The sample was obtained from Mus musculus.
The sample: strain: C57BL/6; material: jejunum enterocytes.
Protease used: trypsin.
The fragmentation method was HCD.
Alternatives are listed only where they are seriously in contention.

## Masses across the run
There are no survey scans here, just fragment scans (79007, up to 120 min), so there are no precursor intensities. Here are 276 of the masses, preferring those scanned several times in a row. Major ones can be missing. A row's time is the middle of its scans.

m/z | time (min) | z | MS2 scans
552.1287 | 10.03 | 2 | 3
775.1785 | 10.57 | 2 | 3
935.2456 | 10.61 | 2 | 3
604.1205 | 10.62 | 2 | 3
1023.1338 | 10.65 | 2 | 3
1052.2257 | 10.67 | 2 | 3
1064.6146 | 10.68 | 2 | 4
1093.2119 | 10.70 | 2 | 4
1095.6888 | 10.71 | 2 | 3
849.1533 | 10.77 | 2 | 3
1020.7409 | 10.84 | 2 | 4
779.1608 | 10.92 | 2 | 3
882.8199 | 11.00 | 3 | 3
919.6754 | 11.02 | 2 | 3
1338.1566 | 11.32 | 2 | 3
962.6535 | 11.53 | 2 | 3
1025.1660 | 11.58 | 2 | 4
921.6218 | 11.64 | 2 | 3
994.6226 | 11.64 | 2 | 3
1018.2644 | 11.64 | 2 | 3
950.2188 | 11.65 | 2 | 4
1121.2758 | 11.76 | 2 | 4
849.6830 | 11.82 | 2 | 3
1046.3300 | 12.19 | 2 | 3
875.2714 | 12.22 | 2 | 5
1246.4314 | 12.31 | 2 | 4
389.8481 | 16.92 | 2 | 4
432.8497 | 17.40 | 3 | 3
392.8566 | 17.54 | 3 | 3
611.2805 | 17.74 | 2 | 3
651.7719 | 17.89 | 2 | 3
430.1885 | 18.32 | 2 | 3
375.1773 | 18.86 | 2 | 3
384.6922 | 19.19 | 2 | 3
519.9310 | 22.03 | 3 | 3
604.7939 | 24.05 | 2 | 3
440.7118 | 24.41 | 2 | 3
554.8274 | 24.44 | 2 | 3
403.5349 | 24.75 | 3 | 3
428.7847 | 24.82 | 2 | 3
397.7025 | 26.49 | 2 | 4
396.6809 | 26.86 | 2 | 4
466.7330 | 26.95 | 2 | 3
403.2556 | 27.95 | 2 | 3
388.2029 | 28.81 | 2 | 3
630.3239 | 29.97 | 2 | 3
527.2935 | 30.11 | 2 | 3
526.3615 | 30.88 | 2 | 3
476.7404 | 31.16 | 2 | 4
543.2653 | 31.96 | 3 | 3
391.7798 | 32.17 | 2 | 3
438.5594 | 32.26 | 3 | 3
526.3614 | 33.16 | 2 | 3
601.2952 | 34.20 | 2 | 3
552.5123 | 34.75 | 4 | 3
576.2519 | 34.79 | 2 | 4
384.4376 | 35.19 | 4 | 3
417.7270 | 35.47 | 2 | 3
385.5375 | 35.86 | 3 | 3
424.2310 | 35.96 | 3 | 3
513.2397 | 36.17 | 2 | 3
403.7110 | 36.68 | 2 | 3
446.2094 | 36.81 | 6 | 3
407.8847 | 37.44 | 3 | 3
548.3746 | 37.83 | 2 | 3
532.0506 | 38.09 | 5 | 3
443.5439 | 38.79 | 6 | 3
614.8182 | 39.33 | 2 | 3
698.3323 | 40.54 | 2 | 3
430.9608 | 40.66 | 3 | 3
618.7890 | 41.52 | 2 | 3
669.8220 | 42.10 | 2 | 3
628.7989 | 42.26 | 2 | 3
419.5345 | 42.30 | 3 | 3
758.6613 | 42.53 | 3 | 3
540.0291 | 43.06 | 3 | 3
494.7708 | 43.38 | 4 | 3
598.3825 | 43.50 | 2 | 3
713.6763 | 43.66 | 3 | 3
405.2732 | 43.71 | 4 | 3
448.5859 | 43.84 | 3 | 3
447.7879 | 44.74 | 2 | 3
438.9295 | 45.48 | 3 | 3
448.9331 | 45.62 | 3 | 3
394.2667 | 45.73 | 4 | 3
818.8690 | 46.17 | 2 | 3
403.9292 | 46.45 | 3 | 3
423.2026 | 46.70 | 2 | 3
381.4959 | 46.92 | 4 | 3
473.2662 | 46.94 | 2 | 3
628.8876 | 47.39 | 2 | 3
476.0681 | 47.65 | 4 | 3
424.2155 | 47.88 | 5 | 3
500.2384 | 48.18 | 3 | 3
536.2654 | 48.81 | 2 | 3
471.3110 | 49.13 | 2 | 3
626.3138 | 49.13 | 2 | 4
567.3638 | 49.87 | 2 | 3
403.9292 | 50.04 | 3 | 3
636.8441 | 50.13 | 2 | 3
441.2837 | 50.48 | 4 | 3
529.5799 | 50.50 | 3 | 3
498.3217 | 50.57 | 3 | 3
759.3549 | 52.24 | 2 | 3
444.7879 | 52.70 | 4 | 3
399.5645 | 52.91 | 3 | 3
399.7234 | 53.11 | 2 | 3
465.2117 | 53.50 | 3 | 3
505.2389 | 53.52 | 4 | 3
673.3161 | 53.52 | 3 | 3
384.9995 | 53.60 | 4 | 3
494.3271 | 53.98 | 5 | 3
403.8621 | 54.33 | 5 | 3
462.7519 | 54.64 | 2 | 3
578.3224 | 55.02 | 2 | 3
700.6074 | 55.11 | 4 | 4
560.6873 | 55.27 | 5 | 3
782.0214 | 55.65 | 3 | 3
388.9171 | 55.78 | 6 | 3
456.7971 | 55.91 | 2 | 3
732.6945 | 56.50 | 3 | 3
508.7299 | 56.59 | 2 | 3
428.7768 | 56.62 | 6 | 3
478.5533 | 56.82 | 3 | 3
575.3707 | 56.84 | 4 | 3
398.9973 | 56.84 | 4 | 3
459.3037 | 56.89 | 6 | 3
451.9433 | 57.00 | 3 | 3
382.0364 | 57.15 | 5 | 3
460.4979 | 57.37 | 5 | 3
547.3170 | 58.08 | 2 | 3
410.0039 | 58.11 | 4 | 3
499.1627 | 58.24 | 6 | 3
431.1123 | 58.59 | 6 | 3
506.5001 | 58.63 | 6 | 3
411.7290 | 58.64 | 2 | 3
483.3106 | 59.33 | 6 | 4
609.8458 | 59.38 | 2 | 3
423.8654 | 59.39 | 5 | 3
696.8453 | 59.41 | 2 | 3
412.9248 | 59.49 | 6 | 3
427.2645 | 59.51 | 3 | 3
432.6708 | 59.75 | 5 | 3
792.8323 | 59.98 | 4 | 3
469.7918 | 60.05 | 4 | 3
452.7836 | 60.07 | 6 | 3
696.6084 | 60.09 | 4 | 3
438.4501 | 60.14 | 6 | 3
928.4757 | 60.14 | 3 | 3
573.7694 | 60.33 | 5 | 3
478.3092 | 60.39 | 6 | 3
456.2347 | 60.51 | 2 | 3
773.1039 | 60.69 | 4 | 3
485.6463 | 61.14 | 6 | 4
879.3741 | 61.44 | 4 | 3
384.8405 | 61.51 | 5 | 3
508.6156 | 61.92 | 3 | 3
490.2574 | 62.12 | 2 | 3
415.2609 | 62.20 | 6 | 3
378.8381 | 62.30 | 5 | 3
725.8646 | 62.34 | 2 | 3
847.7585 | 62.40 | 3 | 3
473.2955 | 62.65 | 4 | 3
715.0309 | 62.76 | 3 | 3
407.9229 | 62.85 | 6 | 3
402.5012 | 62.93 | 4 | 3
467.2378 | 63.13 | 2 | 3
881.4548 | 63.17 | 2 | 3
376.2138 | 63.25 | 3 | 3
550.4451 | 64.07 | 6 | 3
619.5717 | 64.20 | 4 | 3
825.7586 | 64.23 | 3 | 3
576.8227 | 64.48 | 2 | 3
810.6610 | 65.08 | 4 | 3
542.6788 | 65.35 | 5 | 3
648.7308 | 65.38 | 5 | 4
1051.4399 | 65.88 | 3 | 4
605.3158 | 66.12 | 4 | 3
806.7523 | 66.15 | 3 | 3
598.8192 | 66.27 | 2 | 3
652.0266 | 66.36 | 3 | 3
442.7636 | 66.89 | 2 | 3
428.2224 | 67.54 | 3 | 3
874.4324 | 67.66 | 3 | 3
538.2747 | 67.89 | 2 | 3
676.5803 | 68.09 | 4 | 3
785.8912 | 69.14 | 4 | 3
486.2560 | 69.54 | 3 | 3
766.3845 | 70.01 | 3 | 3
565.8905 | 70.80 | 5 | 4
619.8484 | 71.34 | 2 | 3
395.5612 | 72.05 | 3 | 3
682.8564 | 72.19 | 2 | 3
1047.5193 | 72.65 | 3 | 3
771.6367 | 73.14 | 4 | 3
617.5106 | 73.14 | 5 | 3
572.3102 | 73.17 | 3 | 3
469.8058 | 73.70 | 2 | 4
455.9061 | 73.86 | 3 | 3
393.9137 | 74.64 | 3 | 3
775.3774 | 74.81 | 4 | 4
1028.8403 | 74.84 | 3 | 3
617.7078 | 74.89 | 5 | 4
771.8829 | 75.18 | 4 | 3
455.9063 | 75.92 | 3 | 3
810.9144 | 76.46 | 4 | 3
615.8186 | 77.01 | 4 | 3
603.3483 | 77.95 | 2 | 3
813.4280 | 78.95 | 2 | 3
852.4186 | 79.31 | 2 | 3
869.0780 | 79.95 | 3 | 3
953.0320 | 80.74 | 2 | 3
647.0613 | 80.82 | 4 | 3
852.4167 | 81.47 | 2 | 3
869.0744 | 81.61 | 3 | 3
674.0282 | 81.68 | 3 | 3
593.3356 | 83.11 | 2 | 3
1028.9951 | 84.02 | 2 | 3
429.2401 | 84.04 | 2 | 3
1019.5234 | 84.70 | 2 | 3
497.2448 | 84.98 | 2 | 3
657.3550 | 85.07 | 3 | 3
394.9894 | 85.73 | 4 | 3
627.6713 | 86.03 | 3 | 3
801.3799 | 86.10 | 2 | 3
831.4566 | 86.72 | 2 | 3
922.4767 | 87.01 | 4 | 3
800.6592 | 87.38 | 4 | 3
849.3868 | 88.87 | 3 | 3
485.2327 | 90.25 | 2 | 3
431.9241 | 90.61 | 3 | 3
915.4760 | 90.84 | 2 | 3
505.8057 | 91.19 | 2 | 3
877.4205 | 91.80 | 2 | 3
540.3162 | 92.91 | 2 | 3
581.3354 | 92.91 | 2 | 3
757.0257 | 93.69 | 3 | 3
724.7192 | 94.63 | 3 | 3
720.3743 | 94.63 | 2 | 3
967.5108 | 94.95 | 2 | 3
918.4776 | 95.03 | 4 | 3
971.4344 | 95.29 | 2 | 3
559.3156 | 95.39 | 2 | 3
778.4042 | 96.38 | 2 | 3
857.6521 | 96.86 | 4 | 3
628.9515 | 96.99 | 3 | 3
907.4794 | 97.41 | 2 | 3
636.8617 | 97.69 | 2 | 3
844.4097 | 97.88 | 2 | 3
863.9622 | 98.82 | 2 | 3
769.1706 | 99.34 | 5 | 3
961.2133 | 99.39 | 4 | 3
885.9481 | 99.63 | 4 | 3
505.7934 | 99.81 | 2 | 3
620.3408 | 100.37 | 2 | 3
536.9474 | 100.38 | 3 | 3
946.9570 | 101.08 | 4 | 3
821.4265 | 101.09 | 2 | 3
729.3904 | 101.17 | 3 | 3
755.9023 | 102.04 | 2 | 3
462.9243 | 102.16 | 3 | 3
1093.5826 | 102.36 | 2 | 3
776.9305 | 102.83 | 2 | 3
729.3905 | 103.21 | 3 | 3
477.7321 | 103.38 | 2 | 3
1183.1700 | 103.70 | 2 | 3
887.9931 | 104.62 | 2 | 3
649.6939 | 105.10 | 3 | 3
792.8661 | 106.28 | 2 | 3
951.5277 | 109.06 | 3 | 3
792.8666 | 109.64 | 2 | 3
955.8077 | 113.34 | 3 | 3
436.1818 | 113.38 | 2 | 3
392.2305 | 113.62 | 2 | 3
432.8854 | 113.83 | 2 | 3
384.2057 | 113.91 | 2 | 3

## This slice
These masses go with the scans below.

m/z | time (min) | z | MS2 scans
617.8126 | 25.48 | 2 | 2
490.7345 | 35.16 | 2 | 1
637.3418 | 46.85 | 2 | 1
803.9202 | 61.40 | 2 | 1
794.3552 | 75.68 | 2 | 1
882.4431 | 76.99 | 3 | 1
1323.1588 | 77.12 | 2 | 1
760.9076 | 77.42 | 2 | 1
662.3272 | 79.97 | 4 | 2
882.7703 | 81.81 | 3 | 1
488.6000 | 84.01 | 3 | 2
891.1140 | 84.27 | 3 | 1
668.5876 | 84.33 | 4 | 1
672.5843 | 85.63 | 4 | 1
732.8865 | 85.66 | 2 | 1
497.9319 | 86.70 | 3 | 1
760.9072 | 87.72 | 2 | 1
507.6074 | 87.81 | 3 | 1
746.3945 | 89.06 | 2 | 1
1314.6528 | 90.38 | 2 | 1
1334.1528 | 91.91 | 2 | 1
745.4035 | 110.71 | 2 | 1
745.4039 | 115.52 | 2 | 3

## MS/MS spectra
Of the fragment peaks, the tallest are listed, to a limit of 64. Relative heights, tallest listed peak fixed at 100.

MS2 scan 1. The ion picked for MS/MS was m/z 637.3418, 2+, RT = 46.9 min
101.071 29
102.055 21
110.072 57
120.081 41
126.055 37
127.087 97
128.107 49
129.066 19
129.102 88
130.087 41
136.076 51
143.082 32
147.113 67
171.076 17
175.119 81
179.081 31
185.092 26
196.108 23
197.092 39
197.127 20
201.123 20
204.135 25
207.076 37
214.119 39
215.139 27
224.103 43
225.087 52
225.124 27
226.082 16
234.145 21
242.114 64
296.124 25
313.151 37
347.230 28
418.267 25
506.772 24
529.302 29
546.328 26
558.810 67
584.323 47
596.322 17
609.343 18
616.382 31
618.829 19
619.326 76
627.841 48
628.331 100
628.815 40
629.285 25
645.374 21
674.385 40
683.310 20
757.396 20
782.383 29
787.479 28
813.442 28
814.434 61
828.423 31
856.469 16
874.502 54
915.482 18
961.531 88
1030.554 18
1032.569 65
Fragment matches: 147.113 y1 +K | 347.230 y3 +SL | 418.267 y4 +A | 546.328 y5 +Q | 674.385 y6 +Q | 874.502 y8 +SL | 961.531 y9 +S | 1032.569 y10 +A | 171.076 b1 +[Acetyl]-Q | 242.114 b2 +A | 313.151 b3 +A | 129.102 y1-H2O | 130.087 y1-NH3 | 529.302 y5-NH3 | 224.103 b2-H2O | 225.087 b2-NH3 | 296.124 b3-NH3 | 143.082 a1 | 214.119 a2 | 628.331 precursor-H2O++ | 101.071 Q immonium
Suggested sequence: [Acetyl]-QAASSLQQASLK (prob. 75%)

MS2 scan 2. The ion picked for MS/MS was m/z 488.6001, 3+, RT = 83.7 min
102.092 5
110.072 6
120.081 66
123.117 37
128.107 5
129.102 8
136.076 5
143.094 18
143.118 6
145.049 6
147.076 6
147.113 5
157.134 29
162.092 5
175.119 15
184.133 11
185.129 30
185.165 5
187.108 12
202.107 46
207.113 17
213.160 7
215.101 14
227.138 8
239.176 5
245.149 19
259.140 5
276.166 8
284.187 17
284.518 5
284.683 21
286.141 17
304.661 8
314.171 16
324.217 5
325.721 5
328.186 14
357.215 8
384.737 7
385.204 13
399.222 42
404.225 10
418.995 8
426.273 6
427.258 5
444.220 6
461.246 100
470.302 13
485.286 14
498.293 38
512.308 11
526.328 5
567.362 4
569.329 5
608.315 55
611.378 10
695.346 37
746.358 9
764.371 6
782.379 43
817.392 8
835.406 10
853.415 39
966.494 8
Fragment matches: 175.119 y1 +R | 276.166 y2 +T | 404.225 y3 +Q | 461.246 y4 +G | 608.315 y5 +F | 304.661 y5++ | 695.346 y6 +S | 782.379 y7 +S | 853.415 y8 +A | 966.494 y9 +I | 185.129 b2 +LA | 399.222 b4 +VD | 498.293 b5 +V | 611.378 b6 +I | 259.140 y2-NH3 | 444.220 y4-NH3 | 764.371 y7-H2O | 835.406 y8-H2O | 157.134 a2 | 185.165 VI-CO internal | 187.108 VD-CO internal | 213.160 VI internal | 215.101 VD internal | 286.141 AVD internal | 314.171 VDV internal | 328.186 DVI internal | 427.258 VDVI internal | 120.081 F immonium
Suggested sequence: LAVDVIASSFGQTR (prob. 99%)

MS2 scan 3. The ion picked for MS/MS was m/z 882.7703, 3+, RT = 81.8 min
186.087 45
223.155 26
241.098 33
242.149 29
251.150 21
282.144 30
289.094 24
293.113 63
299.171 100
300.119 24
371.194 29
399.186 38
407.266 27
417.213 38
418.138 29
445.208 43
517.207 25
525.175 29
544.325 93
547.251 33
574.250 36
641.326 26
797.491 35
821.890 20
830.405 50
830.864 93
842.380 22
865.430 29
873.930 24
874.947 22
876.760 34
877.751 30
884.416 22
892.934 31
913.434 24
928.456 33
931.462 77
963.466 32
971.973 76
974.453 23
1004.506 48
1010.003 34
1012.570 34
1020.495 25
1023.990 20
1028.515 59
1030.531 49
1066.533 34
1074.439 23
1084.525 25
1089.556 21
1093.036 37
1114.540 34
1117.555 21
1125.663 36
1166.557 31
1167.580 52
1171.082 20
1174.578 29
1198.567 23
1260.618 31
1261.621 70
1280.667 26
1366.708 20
Fragment matches: 407.266 y3 +FIK | 544.325 y4 +H | 931.462 y8 | 1030.531 y9 +V | 1167.580 y10 +H | 1280.667 y11 +L | 892.934 y15++ | 928.456 y16++ +A | 971.973 y17++ +S | 1028.515 y18++ +L | 1093.036 y19++ +E | 1174.578 y20++ +Y | 186.087 b2 +QG | 299.171 b3 +L | 963.466 y17-NH3++ | 1084.525 y19-NH3++ | 282.144 b3-NH3 | 445.208 b4-NH3 | 574.250 b5-NH3 | 876.760 precursor-H2O+++ | 223.155 LH-CO internal | 251.150 LH internal | 293.113 YE internal
Suggested sequence: QGLYELSANNFELHVSQGN[Deamidated]HFIK (prob. 90%); alternatively QGLYELSANNFELHVSQ[Deamidated]GNHFIK (prob. 5%)
The peaks do not settle the modification site.

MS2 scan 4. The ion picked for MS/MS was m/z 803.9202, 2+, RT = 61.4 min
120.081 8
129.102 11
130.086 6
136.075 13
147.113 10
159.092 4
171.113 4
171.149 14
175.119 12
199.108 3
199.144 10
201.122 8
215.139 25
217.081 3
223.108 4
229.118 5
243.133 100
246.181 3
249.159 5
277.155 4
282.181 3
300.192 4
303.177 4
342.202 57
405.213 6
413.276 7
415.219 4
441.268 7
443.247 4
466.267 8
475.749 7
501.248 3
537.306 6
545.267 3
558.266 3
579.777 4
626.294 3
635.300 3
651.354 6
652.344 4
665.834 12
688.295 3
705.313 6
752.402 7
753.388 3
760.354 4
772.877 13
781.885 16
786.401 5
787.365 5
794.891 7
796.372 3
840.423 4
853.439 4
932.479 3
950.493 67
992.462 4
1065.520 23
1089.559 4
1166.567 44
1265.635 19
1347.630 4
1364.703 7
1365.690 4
Fragment matches: 147.113 y1 +K | 246.181 y2 +V | 466.267 y4 +GY | 537.306 y5 +A | 853.439 y8 +TTN | 950.493 y9 +P | 475.749 y9++ | 1065.520 y10 +D | 1166.567 y11 +T | 1265.635 y12 +V | 1364.703 y13 +V | 243.133 b2 +LE | 342.202 b3 +V | 441.268 b4 +V | 129.102 y1-H2O | 130.086 y1-NH3 | 932.479 y9-H2O | 215.139 a2 | 413.276 a4 | 171.113 PT-CO internal | 171.149 VV-CO internal | 199.108 PT internal | 199.144 VV internal | 201.122 VT internal | 217.081 TD internal | 229.118 EV internal | 282.181 VVT-H2O internal | 300.192 VVT internal | 415.219 VVTD internal | 136.075 Y immonium
Suggested sequence: LEVVTDPTTNAGYVK (prob. 99%)

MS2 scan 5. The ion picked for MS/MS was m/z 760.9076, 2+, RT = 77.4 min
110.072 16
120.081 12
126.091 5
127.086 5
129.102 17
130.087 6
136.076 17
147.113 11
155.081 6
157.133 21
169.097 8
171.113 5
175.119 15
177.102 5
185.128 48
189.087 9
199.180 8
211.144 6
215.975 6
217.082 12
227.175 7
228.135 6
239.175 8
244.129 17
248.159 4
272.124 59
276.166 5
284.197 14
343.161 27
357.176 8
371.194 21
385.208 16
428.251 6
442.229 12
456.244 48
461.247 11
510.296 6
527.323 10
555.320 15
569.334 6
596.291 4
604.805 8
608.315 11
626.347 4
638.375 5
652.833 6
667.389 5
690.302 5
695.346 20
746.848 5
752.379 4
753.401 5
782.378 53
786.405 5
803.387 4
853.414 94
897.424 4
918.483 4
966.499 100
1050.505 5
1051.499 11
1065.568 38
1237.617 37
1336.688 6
Relative to scan 2, this peptide measures about 57.02 Da heavier. The peaks in common include that scan's y1, y2, y4, y5, y6, y7, y8 and y9. Moved by the same mass: scan 2's b4 to 456.244.
Fragment matches: 175.119 y1 +R | 276.166 y2 +T | 461.247 y4 +GQ | 608.315 y5 +F | 695.346 y6 +S | 782.378 y7 +S | 853.414 y8 +A | 966.499 y9 +I | 1065.568 y10 +V | 1237.617 y11 +D[Carbamidomethyl] | 1336.688 y12 +V | 185.128 b2 +LA | 284.197 b3 +V | 456.244 b4 +D[Carbamidomethyl] | 157.133 a2 | 428.251 a4 | 171.113 AV internal | 244.129 VD[Carbamidomethyl]-CO internal | 272.124 VD[Carbamidomethyl] internal | 343.161 AVD[Carbamidomethyl] internal | 371.194 VD[Carbamidomethyl]V internal | 385.208 D[Carbamidomethyl]VI internal | 442.229 AVD[Carbamidomethyl]V internal | 120.081 F immonium
Suggested sequence: LAVD[Carbamidomethyl]VIASSFGQTR (prob. 90%)

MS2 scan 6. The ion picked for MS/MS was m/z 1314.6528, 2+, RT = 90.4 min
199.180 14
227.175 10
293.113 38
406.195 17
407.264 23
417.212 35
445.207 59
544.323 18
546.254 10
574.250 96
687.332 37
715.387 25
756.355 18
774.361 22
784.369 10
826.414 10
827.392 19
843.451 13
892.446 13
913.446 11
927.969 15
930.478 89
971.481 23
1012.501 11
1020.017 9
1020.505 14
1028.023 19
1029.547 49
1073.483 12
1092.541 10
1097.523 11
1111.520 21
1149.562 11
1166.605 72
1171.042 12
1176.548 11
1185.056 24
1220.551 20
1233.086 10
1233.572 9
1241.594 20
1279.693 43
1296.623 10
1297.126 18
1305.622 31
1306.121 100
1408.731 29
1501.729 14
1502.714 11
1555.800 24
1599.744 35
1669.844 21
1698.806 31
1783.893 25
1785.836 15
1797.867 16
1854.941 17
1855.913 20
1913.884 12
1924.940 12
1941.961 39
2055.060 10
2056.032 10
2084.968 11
Fragment matches: 407.264 y3 +FIK | 544.323 y4 +H | 715.387 y6 +GN | 843.451 y7 +Q | 930.478 y8 +S | 1029.547 y9 +V | 1166.605 y10 +H | 1279.693 y11 +L | 1408.731 y12 +E | 1555.800 y13 +F | 1669.844 y14 +N | 1783.893 y15 +N | 892.446 y15++ | 1854.941 y16 +A | 927.969 y16++ | 1941.961 y17 +S | 971.481 y17++ | 2055.060 y18 +L | 1028.023 y18++ | 1092.541 y19++ +E | 445.207 b4 | 574.250 b5 +E | 687.332 b6 +L | 774.361 b7 +S | 1073.483 b10 +ANN | 1220.551 b11 +F | 1599.744 b14 +ELH | 1698.806 b15 +V | 1785.836 b16 +S | 1913.884 b17 +Q | 2084.968 b19 +GN | 1111.520 b20++ +H | 1185.056 b21++ +F | 1241.594 b22++ +I | 826.414 y7-NH3 | 913.446 y8-NH3 | 1924.940 y17-NH3 | 756.355 b7-H2O | 827.392 b8-H2O | 1176.548 b21-NH3++ | 1233.086 b22-NH3++ | 417.212 a4 | 546.254 a5 | 1305.622 precursor-H2O++ | 1306.121 precursor-NH3++ | 293.113 YE internal | 406.195 LYE internal
Suggested sequence: [Gln->pyro-Glu]-QGLYELSANNFELHVSQGNHFIK (prob. 90%)

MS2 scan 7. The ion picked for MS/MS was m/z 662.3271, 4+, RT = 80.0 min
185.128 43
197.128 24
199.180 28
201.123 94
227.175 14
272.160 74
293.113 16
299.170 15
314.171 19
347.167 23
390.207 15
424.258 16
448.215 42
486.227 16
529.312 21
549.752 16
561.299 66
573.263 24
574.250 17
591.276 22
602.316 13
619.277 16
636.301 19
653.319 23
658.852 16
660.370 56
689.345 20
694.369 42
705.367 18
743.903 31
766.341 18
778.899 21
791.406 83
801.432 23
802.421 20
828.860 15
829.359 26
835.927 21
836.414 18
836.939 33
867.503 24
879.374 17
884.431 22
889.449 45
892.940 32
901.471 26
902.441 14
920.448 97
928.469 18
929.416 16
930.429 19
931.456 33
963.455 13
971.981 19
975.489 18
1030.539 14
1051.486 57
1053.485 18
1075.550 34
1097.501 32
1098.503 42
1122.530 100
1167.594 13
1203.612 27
The same neutral mass as scan 3, at another charge, but 2 min earlier. Recurring here: that scan's b3, y8, y9, y10, y15++, y16++ and y17++.
Fragment matches: 931.456 y8 | 1030.539 y9 +V | 1167.594 y10 +H | 705.367 y12++ +EL | 778.899 y13++ +F | 835.927 y14++ +N | 892.940 y15++ +N | 928.469 y16++ +A | 971.981 y17++ +S | 299.170 b3 +QGL | 591.276 b5 +YE | 791.406 b7 +LS | 884.431 y15-NH3++ | 963.455 y17-NH3++ | 573.263 b5-H2O | 574.250 b5-NH3 | 272.160 LSA internal | 390.207 FEL internal
Suggested sequence: QGLYELSANNFELHVSQGN[Deamidated]HFIK (prob. 75%); alternatively QGLYELSANNFELHVSQ[Deamidated]GNHFIK (prob. 20%)
The peaks do not settle the modification site.

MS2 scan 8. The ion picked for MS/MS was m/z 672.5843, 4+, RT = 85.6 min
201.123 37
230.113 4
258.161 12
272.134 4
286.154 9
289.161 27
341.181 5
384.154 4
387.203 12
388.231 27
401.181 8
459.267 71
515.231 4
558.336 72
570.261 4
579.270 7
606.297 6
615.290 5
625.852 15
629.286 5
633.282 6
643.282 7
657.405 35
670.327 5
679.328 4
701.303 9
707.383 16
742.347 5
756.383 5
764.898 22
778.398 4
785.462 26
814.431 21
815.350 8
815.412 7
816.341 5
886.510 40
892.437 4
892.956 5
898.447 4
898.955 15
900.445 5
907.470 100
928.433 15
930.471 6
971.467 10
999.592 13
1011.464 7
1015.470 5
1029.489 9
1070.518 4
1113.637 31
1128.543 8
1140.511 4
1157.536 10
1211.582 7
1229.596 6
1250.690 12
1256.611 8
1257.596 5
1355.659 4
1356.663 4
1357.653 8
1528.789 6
Fragment matches: 930.471 y8 | 778.398 y13++ | 892.437 y15++ +NN | 971.467 y17++ +SA | 341.181 b3 +[Acetyl]-QGL | 633.282 b5 +YE | 1015.470 b18++
Suggested sequence: [Acetyl]-QGLYELSANNFELHVSQGNHFIK (prob. 40%)

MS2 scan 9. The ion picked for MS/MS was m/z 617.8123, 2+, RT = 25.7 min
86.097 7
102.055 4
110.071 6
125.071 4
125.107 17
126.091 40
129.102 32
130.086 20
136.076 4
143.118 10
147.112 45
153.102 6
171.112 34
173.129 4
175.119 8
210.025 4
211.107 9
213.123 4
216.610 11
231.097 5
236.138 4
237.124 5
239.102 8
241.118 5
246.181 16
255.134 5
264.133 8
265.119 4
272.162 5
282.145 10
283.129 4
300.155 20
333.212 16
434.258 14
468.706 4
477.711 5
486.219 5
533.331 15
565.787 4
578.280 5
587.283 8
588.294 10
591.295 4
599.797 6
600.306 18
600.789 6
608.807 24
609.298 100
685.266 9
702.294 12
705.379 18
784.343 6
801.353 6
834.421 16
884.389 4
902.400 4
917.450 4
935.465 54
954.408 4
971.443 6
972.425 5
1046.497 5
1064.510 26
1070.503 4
Fragment matches: 147.112 y1 +K | 246.181 y2 +V | 333.212 y3 +S | 434.258 y4 +T | 533.331 y5 +V | 705.379 y7 +GD | 834.421 y8 +E | 935.465 y9 +T | 1064.510 y10 +E | 171.112 b1 +[Acetyl]-K | 300.155 b2 +E | 702.294 b6 | 801.353 b7 +V | 902.400 b8 +T | 129.102 y1-H2O | 130.086 y1-NH3 | 917.450 y9-H2O | 1046.497 y10-H2O | 282.145 b2-H2O | 283.129 b2-NH3 | 685.266 b6-NH3 | 784.343 b7-NH3 | 884.389 b8-H2O | 971.443 b9-H2O | 972.425 b9-NH3 | 486.219 b9-H2O++ | 1070.503 b10-H2O | 143.118 a1 | 272.162 a2 | 608.807 precursor-H2O++ | 609.298 precursor-NH3++ | 231.097 ET internal | 102.055 E immonium
Suggested sequence: [Acetyl]-KETEGDVTSVK (prob. 90%)

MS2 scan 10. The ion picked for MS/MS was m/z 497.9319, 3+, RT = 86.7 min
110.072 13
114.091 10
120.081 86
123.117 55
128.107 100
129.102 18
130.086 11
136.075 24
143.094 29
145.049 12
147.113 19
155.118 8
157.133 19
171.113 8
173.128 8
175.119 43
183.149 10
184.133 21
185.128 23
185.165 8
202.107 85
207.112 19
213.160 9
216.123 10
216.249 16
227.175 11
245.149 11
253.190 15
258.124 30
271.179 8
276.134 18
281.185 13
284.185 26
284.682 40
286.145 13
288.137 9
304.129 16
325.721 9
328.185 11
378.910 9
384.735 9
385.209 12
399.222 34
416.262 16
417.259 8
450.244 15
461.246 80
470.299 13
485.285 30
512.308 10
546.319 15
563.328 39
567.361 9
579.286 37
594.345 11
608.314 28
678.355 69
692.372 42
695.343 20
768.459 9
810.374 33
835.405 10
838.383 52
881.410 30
Against scan 2, this peptide measures about 28.00 Da heavier. Shared peaks include scan 2's b2, b4, y1, y4, y5 and y6. Moved by the same mass: scan 2's y7 to 810.374, y8 to 881.410.
Fragment matches: 175.119 y1 +R | 461.246 y4 +GQT | 608.314 y5 +F | 695.343 y6 +S | 810.374 y7 +S[Formyl] | 881.410 y8 +A | 185.128 b2 +LA | 399.222 b4 +VD | 157.133 a2 | 328.185 DVI internal | 385.209 AVDV internal | 120.081 F immonium
Suggested sequence: LAVDVIAS[Formyl]SFGQTR (prob. 85%)

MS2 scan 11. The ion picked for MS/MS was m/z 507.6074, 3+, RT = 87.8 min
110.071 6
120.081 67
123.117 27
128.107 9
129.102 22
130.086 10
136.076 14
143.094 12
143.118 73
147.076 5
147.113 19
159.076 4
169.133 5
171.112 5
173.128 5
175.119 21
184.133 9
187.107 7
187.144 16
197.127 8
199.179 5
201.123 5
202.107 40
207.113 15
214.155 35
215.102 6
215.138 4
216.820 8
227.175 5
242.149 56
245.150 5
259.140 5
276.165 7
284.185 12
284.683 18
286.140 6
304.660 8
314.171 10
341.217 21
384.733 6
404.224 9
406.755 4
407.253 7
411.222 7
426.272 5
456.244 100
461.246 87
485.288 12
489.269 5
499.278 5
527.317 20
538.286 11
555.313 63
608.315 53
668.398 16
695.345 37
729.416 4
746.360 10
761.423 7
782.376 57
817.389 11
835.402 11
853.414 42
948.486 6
Same neutral mass as scan 5, at another charge, but 10 min later. A modification may sit on another residue here, which would move the fragments between the two sites. Shared peaks include that scan's b4, y1, y2, y4, y5, y6, y7 and y8.
Fragment matches: 175.119 y1 +R | 276.165 y2 +T | 404.224 y3 +Q | 461.246 y4 +G | 608.315 y5 +F | 304.660 y5++ | 695.345 y6 +S | 782.376 y7 +S | 853.414 y8 +A | 171.112 b1 +[Carbamidomethyl]-L | 242.149 b2 +A | 341.217 b3 +V | 456.244 b4 +D | 555.313 b5 +V | 668.398 b6 +I | 259.140 y2-NH3 | 835.402 y8-H2O | 948.486 y9-H2O | 143.118 a1 | 214.155 a2 | 527.317 a5 | 159.076 AS internal | 187.107 VD-CO internal | 215.102 VD internal | 286.140 AVD internal | 314.171 VDV internal | 120.081 F immonium
Suggested sequence: [Carbamidomethyl]-LAVDVIASSFGQTR (prob. 90%)

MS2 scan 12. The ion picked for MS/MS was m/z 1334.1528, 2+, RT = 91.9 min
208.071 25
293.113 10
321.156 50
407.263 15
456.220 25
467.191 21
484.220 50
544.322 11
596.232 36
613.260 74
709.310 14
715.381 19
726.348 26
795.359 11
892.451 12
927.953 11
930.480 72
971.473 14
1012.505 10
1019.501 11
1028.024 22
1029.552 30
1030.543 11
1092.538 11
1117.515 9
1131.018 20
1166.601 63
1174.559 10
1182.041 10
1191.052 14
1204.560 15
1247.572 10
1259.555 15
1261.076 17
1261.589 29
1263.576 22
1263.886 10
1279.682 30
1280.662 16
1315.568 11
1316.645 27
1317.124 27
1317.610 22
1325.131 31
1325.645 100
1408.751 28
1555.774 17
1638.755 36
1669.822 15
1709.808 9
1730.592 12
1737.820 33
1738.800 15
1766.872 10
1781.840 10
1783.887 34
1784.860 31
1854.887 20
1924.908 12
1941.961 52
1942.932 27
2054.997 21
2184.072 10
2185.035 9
Fragment matches: -
Suggested sequence: no confident match

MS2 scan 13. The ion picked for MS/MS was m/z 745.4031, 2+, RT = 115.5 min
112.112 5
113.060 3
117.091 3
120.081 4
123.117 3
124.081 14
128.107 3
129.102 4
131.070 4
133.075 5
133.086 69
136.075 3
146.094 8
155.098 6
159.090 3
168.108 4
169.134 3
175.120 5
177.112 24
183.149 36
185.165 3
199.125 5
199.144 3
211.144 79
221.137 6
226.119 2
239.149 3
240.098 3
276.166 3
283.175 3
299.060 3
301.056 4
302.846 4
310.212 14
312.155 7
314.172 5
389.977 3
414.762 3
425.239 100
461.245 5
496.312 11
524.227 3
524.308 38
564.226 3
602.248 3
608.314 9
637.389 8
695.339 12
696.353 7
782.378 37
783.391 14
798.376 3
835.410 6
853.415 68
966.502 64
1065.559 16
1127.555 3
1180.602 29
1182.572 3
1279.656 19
Compared with scan 2, this peptide measures about 26.01 Da heavier. The peaks in common include scan 2's y1, y2, y4, y5, y6, y7, y8 and y9. Shifted by that mass: that scan's b2 to 211.144, b4 to 425.239, b5 to 524.308, b6 to 637.389.
Fragment matches: 175.120 y1 +R | 276.166 y2 +T | 461.245 y4 +GQ | 608.314 y5 +F | 695.339 y6 +S | 782.378 y7 +S | 853.415 y8 +A | 966.502 y9 +I | 1065.559 y10 +V | 1180.602 y11 +D | 1279.656 y12 +V | 211.144 b2 +[Delta:H(2)C(2)]-LA | 310.212 b3 +V | 425.239 b4 +D | 524.308 b5 +V | 637.389 b6 +I | 835.410 y8-H2O | 112.112 a1 | 183.149 a2 | 496.312 a5 | 314.172 VDV internal | 120.081 F immonium
Suggested sequence: [Delta:H(2)C(2)]-LAVDVIASSFGQTR (prob. 90%)

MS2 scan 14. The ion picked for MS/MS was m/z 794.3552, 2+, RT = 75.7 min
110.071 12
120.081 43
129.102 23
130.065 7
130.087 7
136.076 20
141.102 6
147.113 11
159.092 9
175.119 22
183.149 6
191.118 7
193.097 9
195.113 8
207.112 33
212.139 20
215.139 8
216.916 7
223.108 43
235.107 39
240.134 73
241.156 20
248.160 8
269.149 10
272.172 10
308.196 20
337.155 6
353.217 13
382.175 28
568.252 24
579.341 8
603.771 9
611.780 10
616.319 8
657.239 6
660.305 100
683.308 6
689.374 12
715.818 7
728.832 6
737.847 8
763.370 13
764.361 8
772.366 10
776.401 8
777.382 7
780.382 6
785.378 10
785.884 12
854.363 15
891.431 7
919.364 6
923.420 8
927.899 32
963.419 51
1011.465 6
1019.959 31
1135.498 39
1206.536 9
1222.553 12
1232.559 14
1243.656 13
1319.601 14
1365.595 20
Fragment matches: 147.113 y1 +K | 616.319 y5 | 923.420 y7 +C[Carbamidomethyl]F | 1135.498 y9 +PD | 568.252 y9++ | 1206.536 y10 +A | 603.771 y10++ | 235.107 b2 +SF | 382.175 b3 +F | 129.102 y1-H2O | 130.087 y1-NH3 | 207.112 a2 | 110.071 H immonium | 120.081 F immonium
Suggested sequence: SFFAPDC[Carbamidomethyl]FHFNAK (prob. 99%)

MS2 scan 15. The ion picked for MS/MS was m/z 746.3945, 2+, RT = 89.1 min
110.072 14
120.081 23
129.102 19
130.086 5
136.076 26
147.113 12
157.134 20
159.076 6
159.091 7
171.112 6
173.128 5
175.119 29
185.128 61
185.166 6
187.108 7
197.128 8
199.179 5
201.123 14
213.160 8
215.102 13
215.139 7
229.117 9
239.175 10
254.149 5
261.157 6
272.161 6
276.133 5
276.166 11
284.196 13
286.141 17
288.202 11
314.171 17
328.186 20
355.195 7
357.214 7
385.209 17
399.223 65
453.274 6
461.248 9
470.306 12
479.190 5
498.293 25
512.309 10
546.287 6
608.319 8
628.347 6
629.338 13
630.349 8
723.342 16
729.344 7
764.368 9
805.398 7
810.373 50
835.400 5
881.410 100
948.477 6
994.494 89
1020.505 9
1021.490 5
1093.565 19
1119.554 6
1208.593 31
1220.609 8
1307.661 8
Same neutral mass as scan 10, in a different charge state, but 2 min later. A modification may sit on another residue here, which would move the fragments between the two sites. Recurring here: scan 10's b2, b4, y1, y4, y5, y7 and y8.
Fragment matches: 175.119 y1 +R | 276.166 y2 +T | 461.248 y4 +GQ | 608.319 y5 +F | 723.342 y6 +S[Formyl] | 810.373 y7 +S | 881.410 y8 +A | 994.494 y9 +I | 1093.565 y10 +V | 1208.593 y11 +D | 1307.661 y12 +V | 185.128 b2 +LA | 284.196 b3 +V | 399.223 b4 +D | 498.293 b5 +V | 157.134 a2 | 159.076 AS internal | 171.112 AV internal | 185.166 VI-CO internal | 187.108 VD-CO internal | 213.160 VI internal | 215.102 VD internal | 254.149 IAS-H2O internal | 272.161 IAS internal | 286.141 AVD internal | 314.171 VDV internal | 328.186 DVI internal | 385.209 AVDV internal | 120.081 F immonium
Suggested sequence: LAVDVIASS[Formyl]FGQTR (prob. 85%)

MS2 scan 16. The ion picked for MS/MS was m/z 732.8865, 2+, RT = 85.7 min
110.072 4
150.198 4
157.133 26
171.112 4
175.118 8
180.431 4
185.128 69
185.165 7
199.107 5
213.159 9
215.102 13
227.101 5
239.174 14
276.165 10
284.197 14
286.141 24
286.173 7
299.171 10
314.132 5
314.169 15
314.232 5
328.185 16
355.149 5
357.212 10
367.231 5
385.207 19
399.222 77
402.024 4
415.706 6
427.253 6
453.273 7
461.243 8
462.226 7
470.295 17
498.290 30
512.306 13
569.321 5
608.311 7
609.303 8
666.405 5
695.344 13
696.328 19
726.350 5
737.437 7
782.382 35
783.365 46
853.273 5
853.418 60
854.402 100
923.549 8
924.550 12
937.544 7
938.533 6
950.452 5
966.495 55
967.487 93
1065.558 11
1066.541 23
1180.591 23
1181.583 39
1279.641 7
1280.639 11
Relative to scan 2, the neutral mass is about 0.98 Da heavier. Recurring here: scan 2's b2, b4, b5, y1 and y2. Shifted by that mass: that scan's y4 to 462.226, y5 to 609.303, y6 to 696.328, y7 to 783.365, y8 to 854.402.
Fragment matches: 175.118 y1 +R | 276.165 y2 +T | 462.226 y4 +GQ[Deamidated] | 609.303 y5 +F | 696.328 y6 +S | 783.365 y7 +S | 854.402 y8 +A | 967.487 y9 +I | 1066.541 y10 +V | 1181.583 y11 +D | 1280.639 y12 +V | 185.128 b2 +LA | 284.197 b3 +V | 399.222 b4 +D | 498.290 b5 +V | 950.452 y9-NH3 | 157.133 a2 | 470.295 a5 | 171.112 AV internal | 185.165 VI-CO internal | 213.159 VI internal | 215.102 VD internal | 286.141 AVD internal | 314.169 VDV internal | 328.185 DVI internal | 385.207 AVDV internal | 427.253 VDVI internal
Suggested sequence: LAVDVIASSFGQ[Deamidated]TR (prob. 85%)

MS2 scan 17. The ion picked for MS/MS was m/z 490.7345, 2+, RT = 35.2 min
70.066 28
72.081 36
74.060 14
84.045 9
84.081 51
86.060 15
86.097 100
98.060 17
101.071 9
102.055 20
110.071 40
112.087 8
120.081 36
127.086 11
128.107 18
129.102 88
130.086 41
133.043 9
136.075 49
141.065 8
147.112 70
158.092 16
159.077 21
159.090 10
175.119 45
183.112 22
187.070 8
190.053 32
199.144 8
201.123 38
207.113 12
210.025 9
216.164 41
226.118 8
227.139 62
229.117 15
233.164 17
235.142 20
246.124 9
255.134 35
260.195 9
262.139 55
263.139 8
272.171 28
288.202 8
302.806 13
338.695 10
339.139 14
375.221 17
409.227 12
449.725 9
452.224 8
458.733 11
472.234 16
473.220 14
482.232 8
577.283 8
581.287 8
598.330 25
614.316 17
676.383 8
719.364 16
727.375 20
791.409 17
Fragment matches: -
Suggested sequence: not identified

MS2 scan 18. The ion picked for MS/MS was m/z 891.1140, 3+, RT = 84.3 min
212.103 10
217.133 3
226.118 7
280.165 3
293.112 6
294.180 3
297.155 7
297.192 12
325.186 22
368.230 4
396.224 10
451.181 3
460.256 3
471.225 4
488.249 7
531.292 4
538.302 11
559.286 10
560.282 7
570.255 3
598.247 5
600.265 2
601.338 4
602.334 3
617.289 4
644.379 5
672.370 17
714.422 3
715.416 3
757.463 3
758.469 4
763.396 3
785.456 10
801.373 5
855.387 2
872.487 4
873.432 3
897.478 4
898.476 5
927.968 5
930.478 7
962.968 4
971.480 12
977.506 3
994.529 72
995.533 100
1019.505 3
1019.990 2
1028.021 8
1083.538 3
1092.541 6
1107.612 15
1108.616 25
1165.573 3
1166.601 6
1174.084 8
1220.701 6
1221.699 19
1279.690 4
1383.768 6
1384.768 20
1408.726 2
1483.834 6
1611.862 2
Fragment matches: 930.478 y8 | 1166.601 y10 +HV | 1279.690 y11 +L | 1408.726 y12 +E | 927.968 y16++ | 971.480 y17++ +S | 1028.021 y18++ +L | 1092.541 y19++ +E | 1174.084 y20++ +Y | 212.103 b2 +[Delta:H(2)C(2)]-QG | 325.186 b3 +L | 488.249 b4 +Y | 617.289 b5 +E | 962.968 y17-NH3++ | 1019.505 y18-NH3++ | 1083.538 y19-H2O++ | 1165.573 y20-NH3++ | 471.225 b4-NH3 | 600.265 b5-NH3 | 297.192 a3 | 460.256 a4
Suggested sequence: [Delta:H(2)C(2)]-QGLYELSANNFELHVSQGNHFIK (prob. 40%)

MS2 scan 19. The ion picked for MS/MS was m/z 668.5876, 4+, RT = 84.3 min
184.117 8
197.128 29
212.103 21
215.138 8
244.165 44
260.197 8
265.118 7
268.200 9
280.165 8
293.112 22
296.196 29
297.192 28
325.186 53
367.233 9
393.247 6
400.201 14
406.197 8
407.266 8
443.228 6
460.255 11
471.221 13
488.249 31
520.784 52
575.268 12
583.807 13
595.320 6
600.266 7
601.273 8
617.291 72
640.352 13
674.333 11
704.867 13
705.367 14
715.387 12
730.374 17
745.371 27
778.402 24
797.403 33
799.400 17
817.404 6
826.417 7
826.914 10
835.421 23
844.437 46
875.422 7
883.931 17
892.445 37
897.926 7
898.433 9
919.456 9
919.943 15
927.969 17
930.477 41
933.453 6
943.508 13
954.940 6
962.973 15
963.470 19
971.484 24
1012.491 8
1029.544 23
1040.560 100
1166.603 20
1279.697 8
Relative to scan 6, the neutral mass is about 43.03 Da heavier. The peaks in common include that scan's y6, y8, y9, y10, y11, y15++, y16++ and y17++. Moved by the same mass: that scan's b4 to 488.249, b5 to 617.291, b6 to 730.374, b7 to 817.404.
Fragment matches: 260.197 y2 +IK | 407.266 y3 +F | 715.387 y6 +GNH | 930.477 y8 +SQ | 1029.544 y9 +V | 1166.603 y10 +H | 583.807 y10++ | 1279.697 y11 +L | 640.352 y11++ | 704.867 y12++ +E | 778.402 y13++ +F | 835.421 y14++ +N | 892.445 y15++ +N | 927.969 y16++ +A | 971.484 y17++ +S | 212.103 b2 +[Delta:H(2)C(2)]-QG | 325.186 b3 +L | 488.249 b4 +Y | 617.291 b5 +E | 730.374 b6 +L | 817.404 b7 +S | 826.417 y7-NH3 | 826.914 y14-NH3++ | 883.931 y15-NH3++ | 919.456 y16-NH3++ | 962.973 y17-NH3++ | 471.221 b4-NH3 | 600.266 b5-NH3 | 799.400 b7-H2O | 297.192 a3 | 460.255 a4 | 265.118 YE-CO internal | 293.112 YE internal | 406.197 LYE internal | 705.367 y12++ isotope | 963.470 y17-NH3++ isotope
Suggested sequence: [Delta:H(2)C(2)]-QGLYELSANNFELHVSQGNHFIK (prob. 90%)

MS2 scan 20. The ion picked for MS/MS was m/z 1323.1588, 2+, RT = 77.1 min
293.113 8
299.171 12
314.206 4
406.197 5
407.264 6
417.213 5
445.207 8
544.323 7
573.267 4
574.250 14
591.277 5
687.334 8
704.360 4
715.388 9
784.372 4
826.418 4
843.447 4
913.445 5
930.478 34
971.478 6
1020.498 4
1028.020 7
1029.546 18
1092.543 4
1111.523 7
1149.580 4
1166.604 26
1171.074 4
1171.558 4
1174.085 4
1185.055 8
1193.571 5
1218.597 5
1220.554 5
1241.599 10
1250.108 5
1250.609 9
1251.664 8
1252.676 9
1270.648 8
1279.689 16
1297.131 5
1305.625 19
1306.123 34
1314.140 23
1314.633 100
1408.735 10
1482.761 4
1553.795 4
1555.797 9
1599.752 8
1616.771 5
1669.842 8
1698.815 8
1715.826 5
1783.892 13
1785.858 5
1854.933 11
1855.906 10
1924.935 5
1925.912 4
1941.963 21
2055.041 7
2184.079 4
Compared with scan 3, the neutral mass is about 0.99 Da lighter. Shared peaks include that scan's b3, y3 and y4. Shifted by that mass, divided by the ion's charge: scan 3's y8 to 930.478, y9 to 1029.546, y10 to 1166.604, y11 to 1279.689, y17++ to 971.478.
Fragment matches: 407.264 y3 +FIK | 544.323 y4 +H | 715.388 y6 +GN | 843.447 y7 +Q | 930.478 y8 +S | 1029.546 y9 +V | 1166.604 y10 +H | 1279.689 y11 +L | 1408.735 y12 +E | 1555.797 y13 +F | 1669.842 y14 +N | 1783.892 y15 +N | 1854.933 y16 +A | 1941.963 y17 +S | 971.478 y17++ | 2055.041 y18 +L | 1028.020 y18++ | 2184.079 y19 +E | 1092.543 y19++ | 1174.085 y20++ +Y | 299.171 b3 +QGL | 591.277 b5 +YE | 704.360 b6 +L | 1616.771 b14 | 1715.826 b15 +V | 1193.571 b21++ | 1250.108 b22++ +I | 826.418 y7-NH3 | 913.445 y8-NH3 | 1149.580 y10-NH3 | 1924.935 y17-NH3 | 1250.609 y22-NH3++ | 445.207 b4-NH3 | 573.267 b5-H2O | 574.250 b5-NH3 | 687.334 b6-NH3 | 1220.554 b11-NH3 | 1599.752 b14-NH3 | 1698.815 b15-NH3 | 1785.858 b16-NH3 | 1111.523 b20-NH3++ | 1185.055 b21-NH3++ | 1241.599 b22-NH3++ | 1314.633 precursor-NH3++ | 293.113 YE internal | 406.197 LYE internal
Suggested sequence: QGLYELSANNFELHVSQGNHFIK (prob. 99%)

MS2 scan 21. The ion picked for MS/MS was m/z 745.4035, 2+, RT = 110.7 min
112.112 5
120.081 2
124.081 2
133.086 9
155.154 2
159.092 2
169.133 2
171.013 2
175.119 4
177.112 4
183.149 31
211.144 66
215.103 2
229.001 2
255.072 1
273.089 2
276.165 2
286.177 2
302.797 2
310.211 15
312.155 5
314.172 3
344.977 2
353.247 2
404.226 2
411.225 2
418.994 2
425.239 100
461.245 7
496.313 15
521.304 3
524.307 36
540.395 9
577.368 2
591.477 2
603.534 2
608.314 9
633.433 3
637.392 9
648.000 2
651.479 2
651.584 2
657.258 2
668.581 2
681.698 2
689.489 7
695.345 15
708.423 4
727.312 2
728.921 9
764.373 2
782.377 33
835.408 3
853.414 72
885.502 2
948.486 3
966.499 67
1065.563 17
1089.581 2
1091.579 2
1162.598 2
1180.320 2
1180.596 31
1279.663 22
Same precursor as scan 13, but 5 min earlier. The peaks in common include that scan's y5, y6, y7, y8, y9, y10, y11 and y12.
Fragment matches: 175.119 y1 +R | 276.165 y2 +T | 404.226 y3 +Q | 461.245 y4 +G | 608.314 y5 +F | 695.345 y6 +S | 782.377 y7 +S | 853.414 y8 +A | 966.499 y9 +I | 1065.563 y10 +V | 1180.596 y11 +D | 1279.663 y12 +V | 211.144 b2 +[Delta:H(2)C(2)]-LA | 310.211 b3 +V | 425.239 b4 +D | 524.307 b5 +V | 637.392 b6 +I | 708.423 b7 +A | 764.373 y7-H2O | 835.408 y8-H2O | 948.486 y9-H2O | 112.112 a1 | 183.149 a2 | 496.313 a5 | 215.103 VD internal | 314.172 VDV internal | 120.081 F immonium
Suggested sequence: [Delta:H(2)C(2)]-LAVDVIASSFGQTR (prob. 90%)

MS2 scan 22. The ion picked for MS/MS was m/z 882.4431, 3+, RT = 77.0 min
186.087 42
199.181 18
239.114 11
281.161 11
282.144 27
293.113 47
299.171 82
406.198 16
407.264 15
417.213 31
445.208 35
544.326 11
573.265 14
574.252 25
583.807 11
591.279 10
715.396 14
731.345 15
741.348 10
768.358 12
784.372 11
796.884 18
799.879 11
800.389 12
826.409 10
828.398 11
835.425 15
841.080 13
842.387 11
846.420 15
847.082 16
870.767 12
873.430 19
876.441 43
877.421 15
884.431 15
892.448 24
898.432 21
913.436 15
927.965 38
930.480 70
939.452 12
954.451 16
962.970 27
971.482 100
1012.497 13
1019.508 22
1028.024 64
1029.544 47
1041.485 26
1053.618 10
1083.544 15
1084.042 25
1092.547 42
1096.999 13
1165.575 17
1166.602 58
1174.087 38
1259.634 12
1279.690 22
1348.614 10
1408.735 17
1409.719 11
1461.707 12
The same neutral mass as scan 20, in a different charge state and at about the same time. The peaks in common include that scan's y9, y10, y11, y12, y17++, y18++, y19++ and y20++.
Fragment matches: 407.264 y3 +FIK | 544.326 y4 +H | 715.396 y6 +GN | 930.480 y8 +SQ | 1029.544 y9 +V | 1166.602 y10 +H | 583.807 y10++ | 1279.690 y11 +L | 1408.735 y12 +E | 835.425 y14++ +NF | 892.448 y15++ +N | 927.965 y16++ +A | 971.482 y17++ +S | 1028.024 y18++ +L | 1092.547 y19++ +E | 1174.087 y20++ +Y | 186.087 b2 +QG | 299.171 b3 +L | 591.279 b5 +YE | 962.970 y17-NH3++ | 1019.508 y18-NH3++ | 1083.544 y19-H2O++ | 1084.042 y19-NH3++ | 1165.575 y20-NH3++ | 281.161 b3-H2O | 282.144 b3-NH3 | 445.208 b4-NH3 | 573.265 b5-H2O | 574.252 b5-NH3 | 1348.614 b12-H2O | 1461.707 b13-H2O | 799.879 b14-H2O++ | 876.441 precursor-H2O+++ | 293.113 YE internal | 406.198 LYE internal
Suggested sequence: QGLYELSANNFELHVSQGNHFIK (prob. 99%)

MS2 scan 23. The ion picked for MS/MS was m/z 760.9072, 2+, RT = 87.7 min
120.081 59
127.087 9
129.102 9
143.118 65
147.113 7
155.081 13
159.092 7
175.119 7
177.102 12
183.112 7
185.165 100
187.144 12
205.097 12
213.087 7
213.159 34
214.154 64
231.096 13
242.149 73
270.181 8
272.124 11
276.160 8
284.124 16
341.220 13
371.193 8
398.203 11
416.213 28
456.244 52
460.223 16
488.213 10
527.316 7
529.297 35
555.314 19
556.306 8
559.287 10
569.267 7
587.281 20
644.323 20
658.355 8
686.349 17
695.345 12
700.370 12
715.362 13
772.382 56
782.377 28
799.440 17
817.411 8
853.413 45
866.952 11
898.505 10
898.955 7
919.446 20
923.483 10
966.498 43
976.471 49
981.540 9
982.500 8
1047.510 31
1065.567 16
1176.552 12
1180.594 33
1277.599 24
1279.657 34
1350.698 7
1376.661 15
The same neutral mass as scan 11, at another charge and at about the same time. Recurring here: that scan's b2, b3, b4, b5, y1, y6, y7 and y8.
Fragment matches: 175.119 y1 +R | 695.345 y6 | 782.377 y7 +S | 853.413 y8 +A | 966.498 y9 +I | 1065.567 y10 +V | 1180.594 y11 +D | 1279.657 y12 +V | 1350.698 y13 +A | 242.149 b2 +[Carbamidomethyl]-LA | 341.220 b3 +V | 456.244 b4 +D | 555.314 b5 +V | 143.118 a1 | 214.154 a2 | 527.316 a5 | 177.102 FG-CO internal | 185.165 VI-CO internal | 205.097 FG internal | 213.159 VI internal | 120.081 F immonium
Suggested sequence: [Carbamidomethyl]-LAVDVIASSFGQTR (prob. 85%)

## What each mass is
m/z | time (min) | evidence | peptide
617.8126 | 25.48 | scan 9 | [Acetyl]-KETEGDVTSVK
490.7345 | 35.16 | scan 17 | unknown
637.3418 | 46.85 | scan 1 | [Acetyl]-QAASSLQQASLK (uncertain)
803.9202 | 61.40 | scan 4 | LEVVTDPTTNAGYVK
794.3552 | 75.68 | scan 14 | SFFAPDC[Carbamidomethyl]FHFNAK
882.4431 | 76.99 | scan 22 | QGLYELSANNFELHVSQGNHFIK
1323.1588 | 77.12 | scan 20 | QGLYELSANNFELHVSQGNHFIK
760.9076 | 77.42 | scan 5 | LAVD[Carbamidomethyl]VIASSFGQTR
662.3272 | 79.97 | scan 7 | QGLYELSANNFELHVSQGN[Deamidated]HFIK (site uncertain)
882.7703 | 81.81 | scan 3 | QGLYELSANNFELHVSQGN[Deamidated]HFIK (site uncertain)
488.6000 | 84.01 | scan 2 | LAVDVIASSFGQTR
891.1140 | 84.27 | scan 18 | [Delta:H(2)C(2)]-QGLYELSANNFELHVSQGNHFIK (only a guess)
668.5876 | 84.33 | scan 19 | [Delta:H(2)C(2)]-QGLYELSANNFELHVSQGNHFIK
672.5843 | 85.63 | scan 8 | [Acetyl]-QGLYELSANNFELHVSQGNHFIK (only a guess)
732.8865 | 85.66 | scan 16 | LAVDVIASSFGQ[Deamidated]TR
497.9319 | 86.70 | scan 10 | LAVDVIAS[Formyl]SFGQTR
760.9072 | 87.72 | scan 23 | [Carbamidomethyl]-LAVDVIASSFGQTR
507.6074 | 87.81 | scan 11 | [Carbamidomethyl]-LAVDVIASSFGQTR
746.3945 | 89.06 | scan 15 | LAVDVIASS[Formyl]FGQTR
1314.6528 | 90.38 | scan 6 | [Gln->pyro-Glu]-QGLYELSANNFELHVSQGNHFIK
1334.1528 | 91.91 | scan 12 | unknown
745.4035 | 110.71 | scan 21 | [Delta:H(2)C(2)]-LAVDVIASSFGQTR
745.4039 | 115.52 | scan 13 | [Delta:H(2)C(2)]-LAVDVIASSFGQTR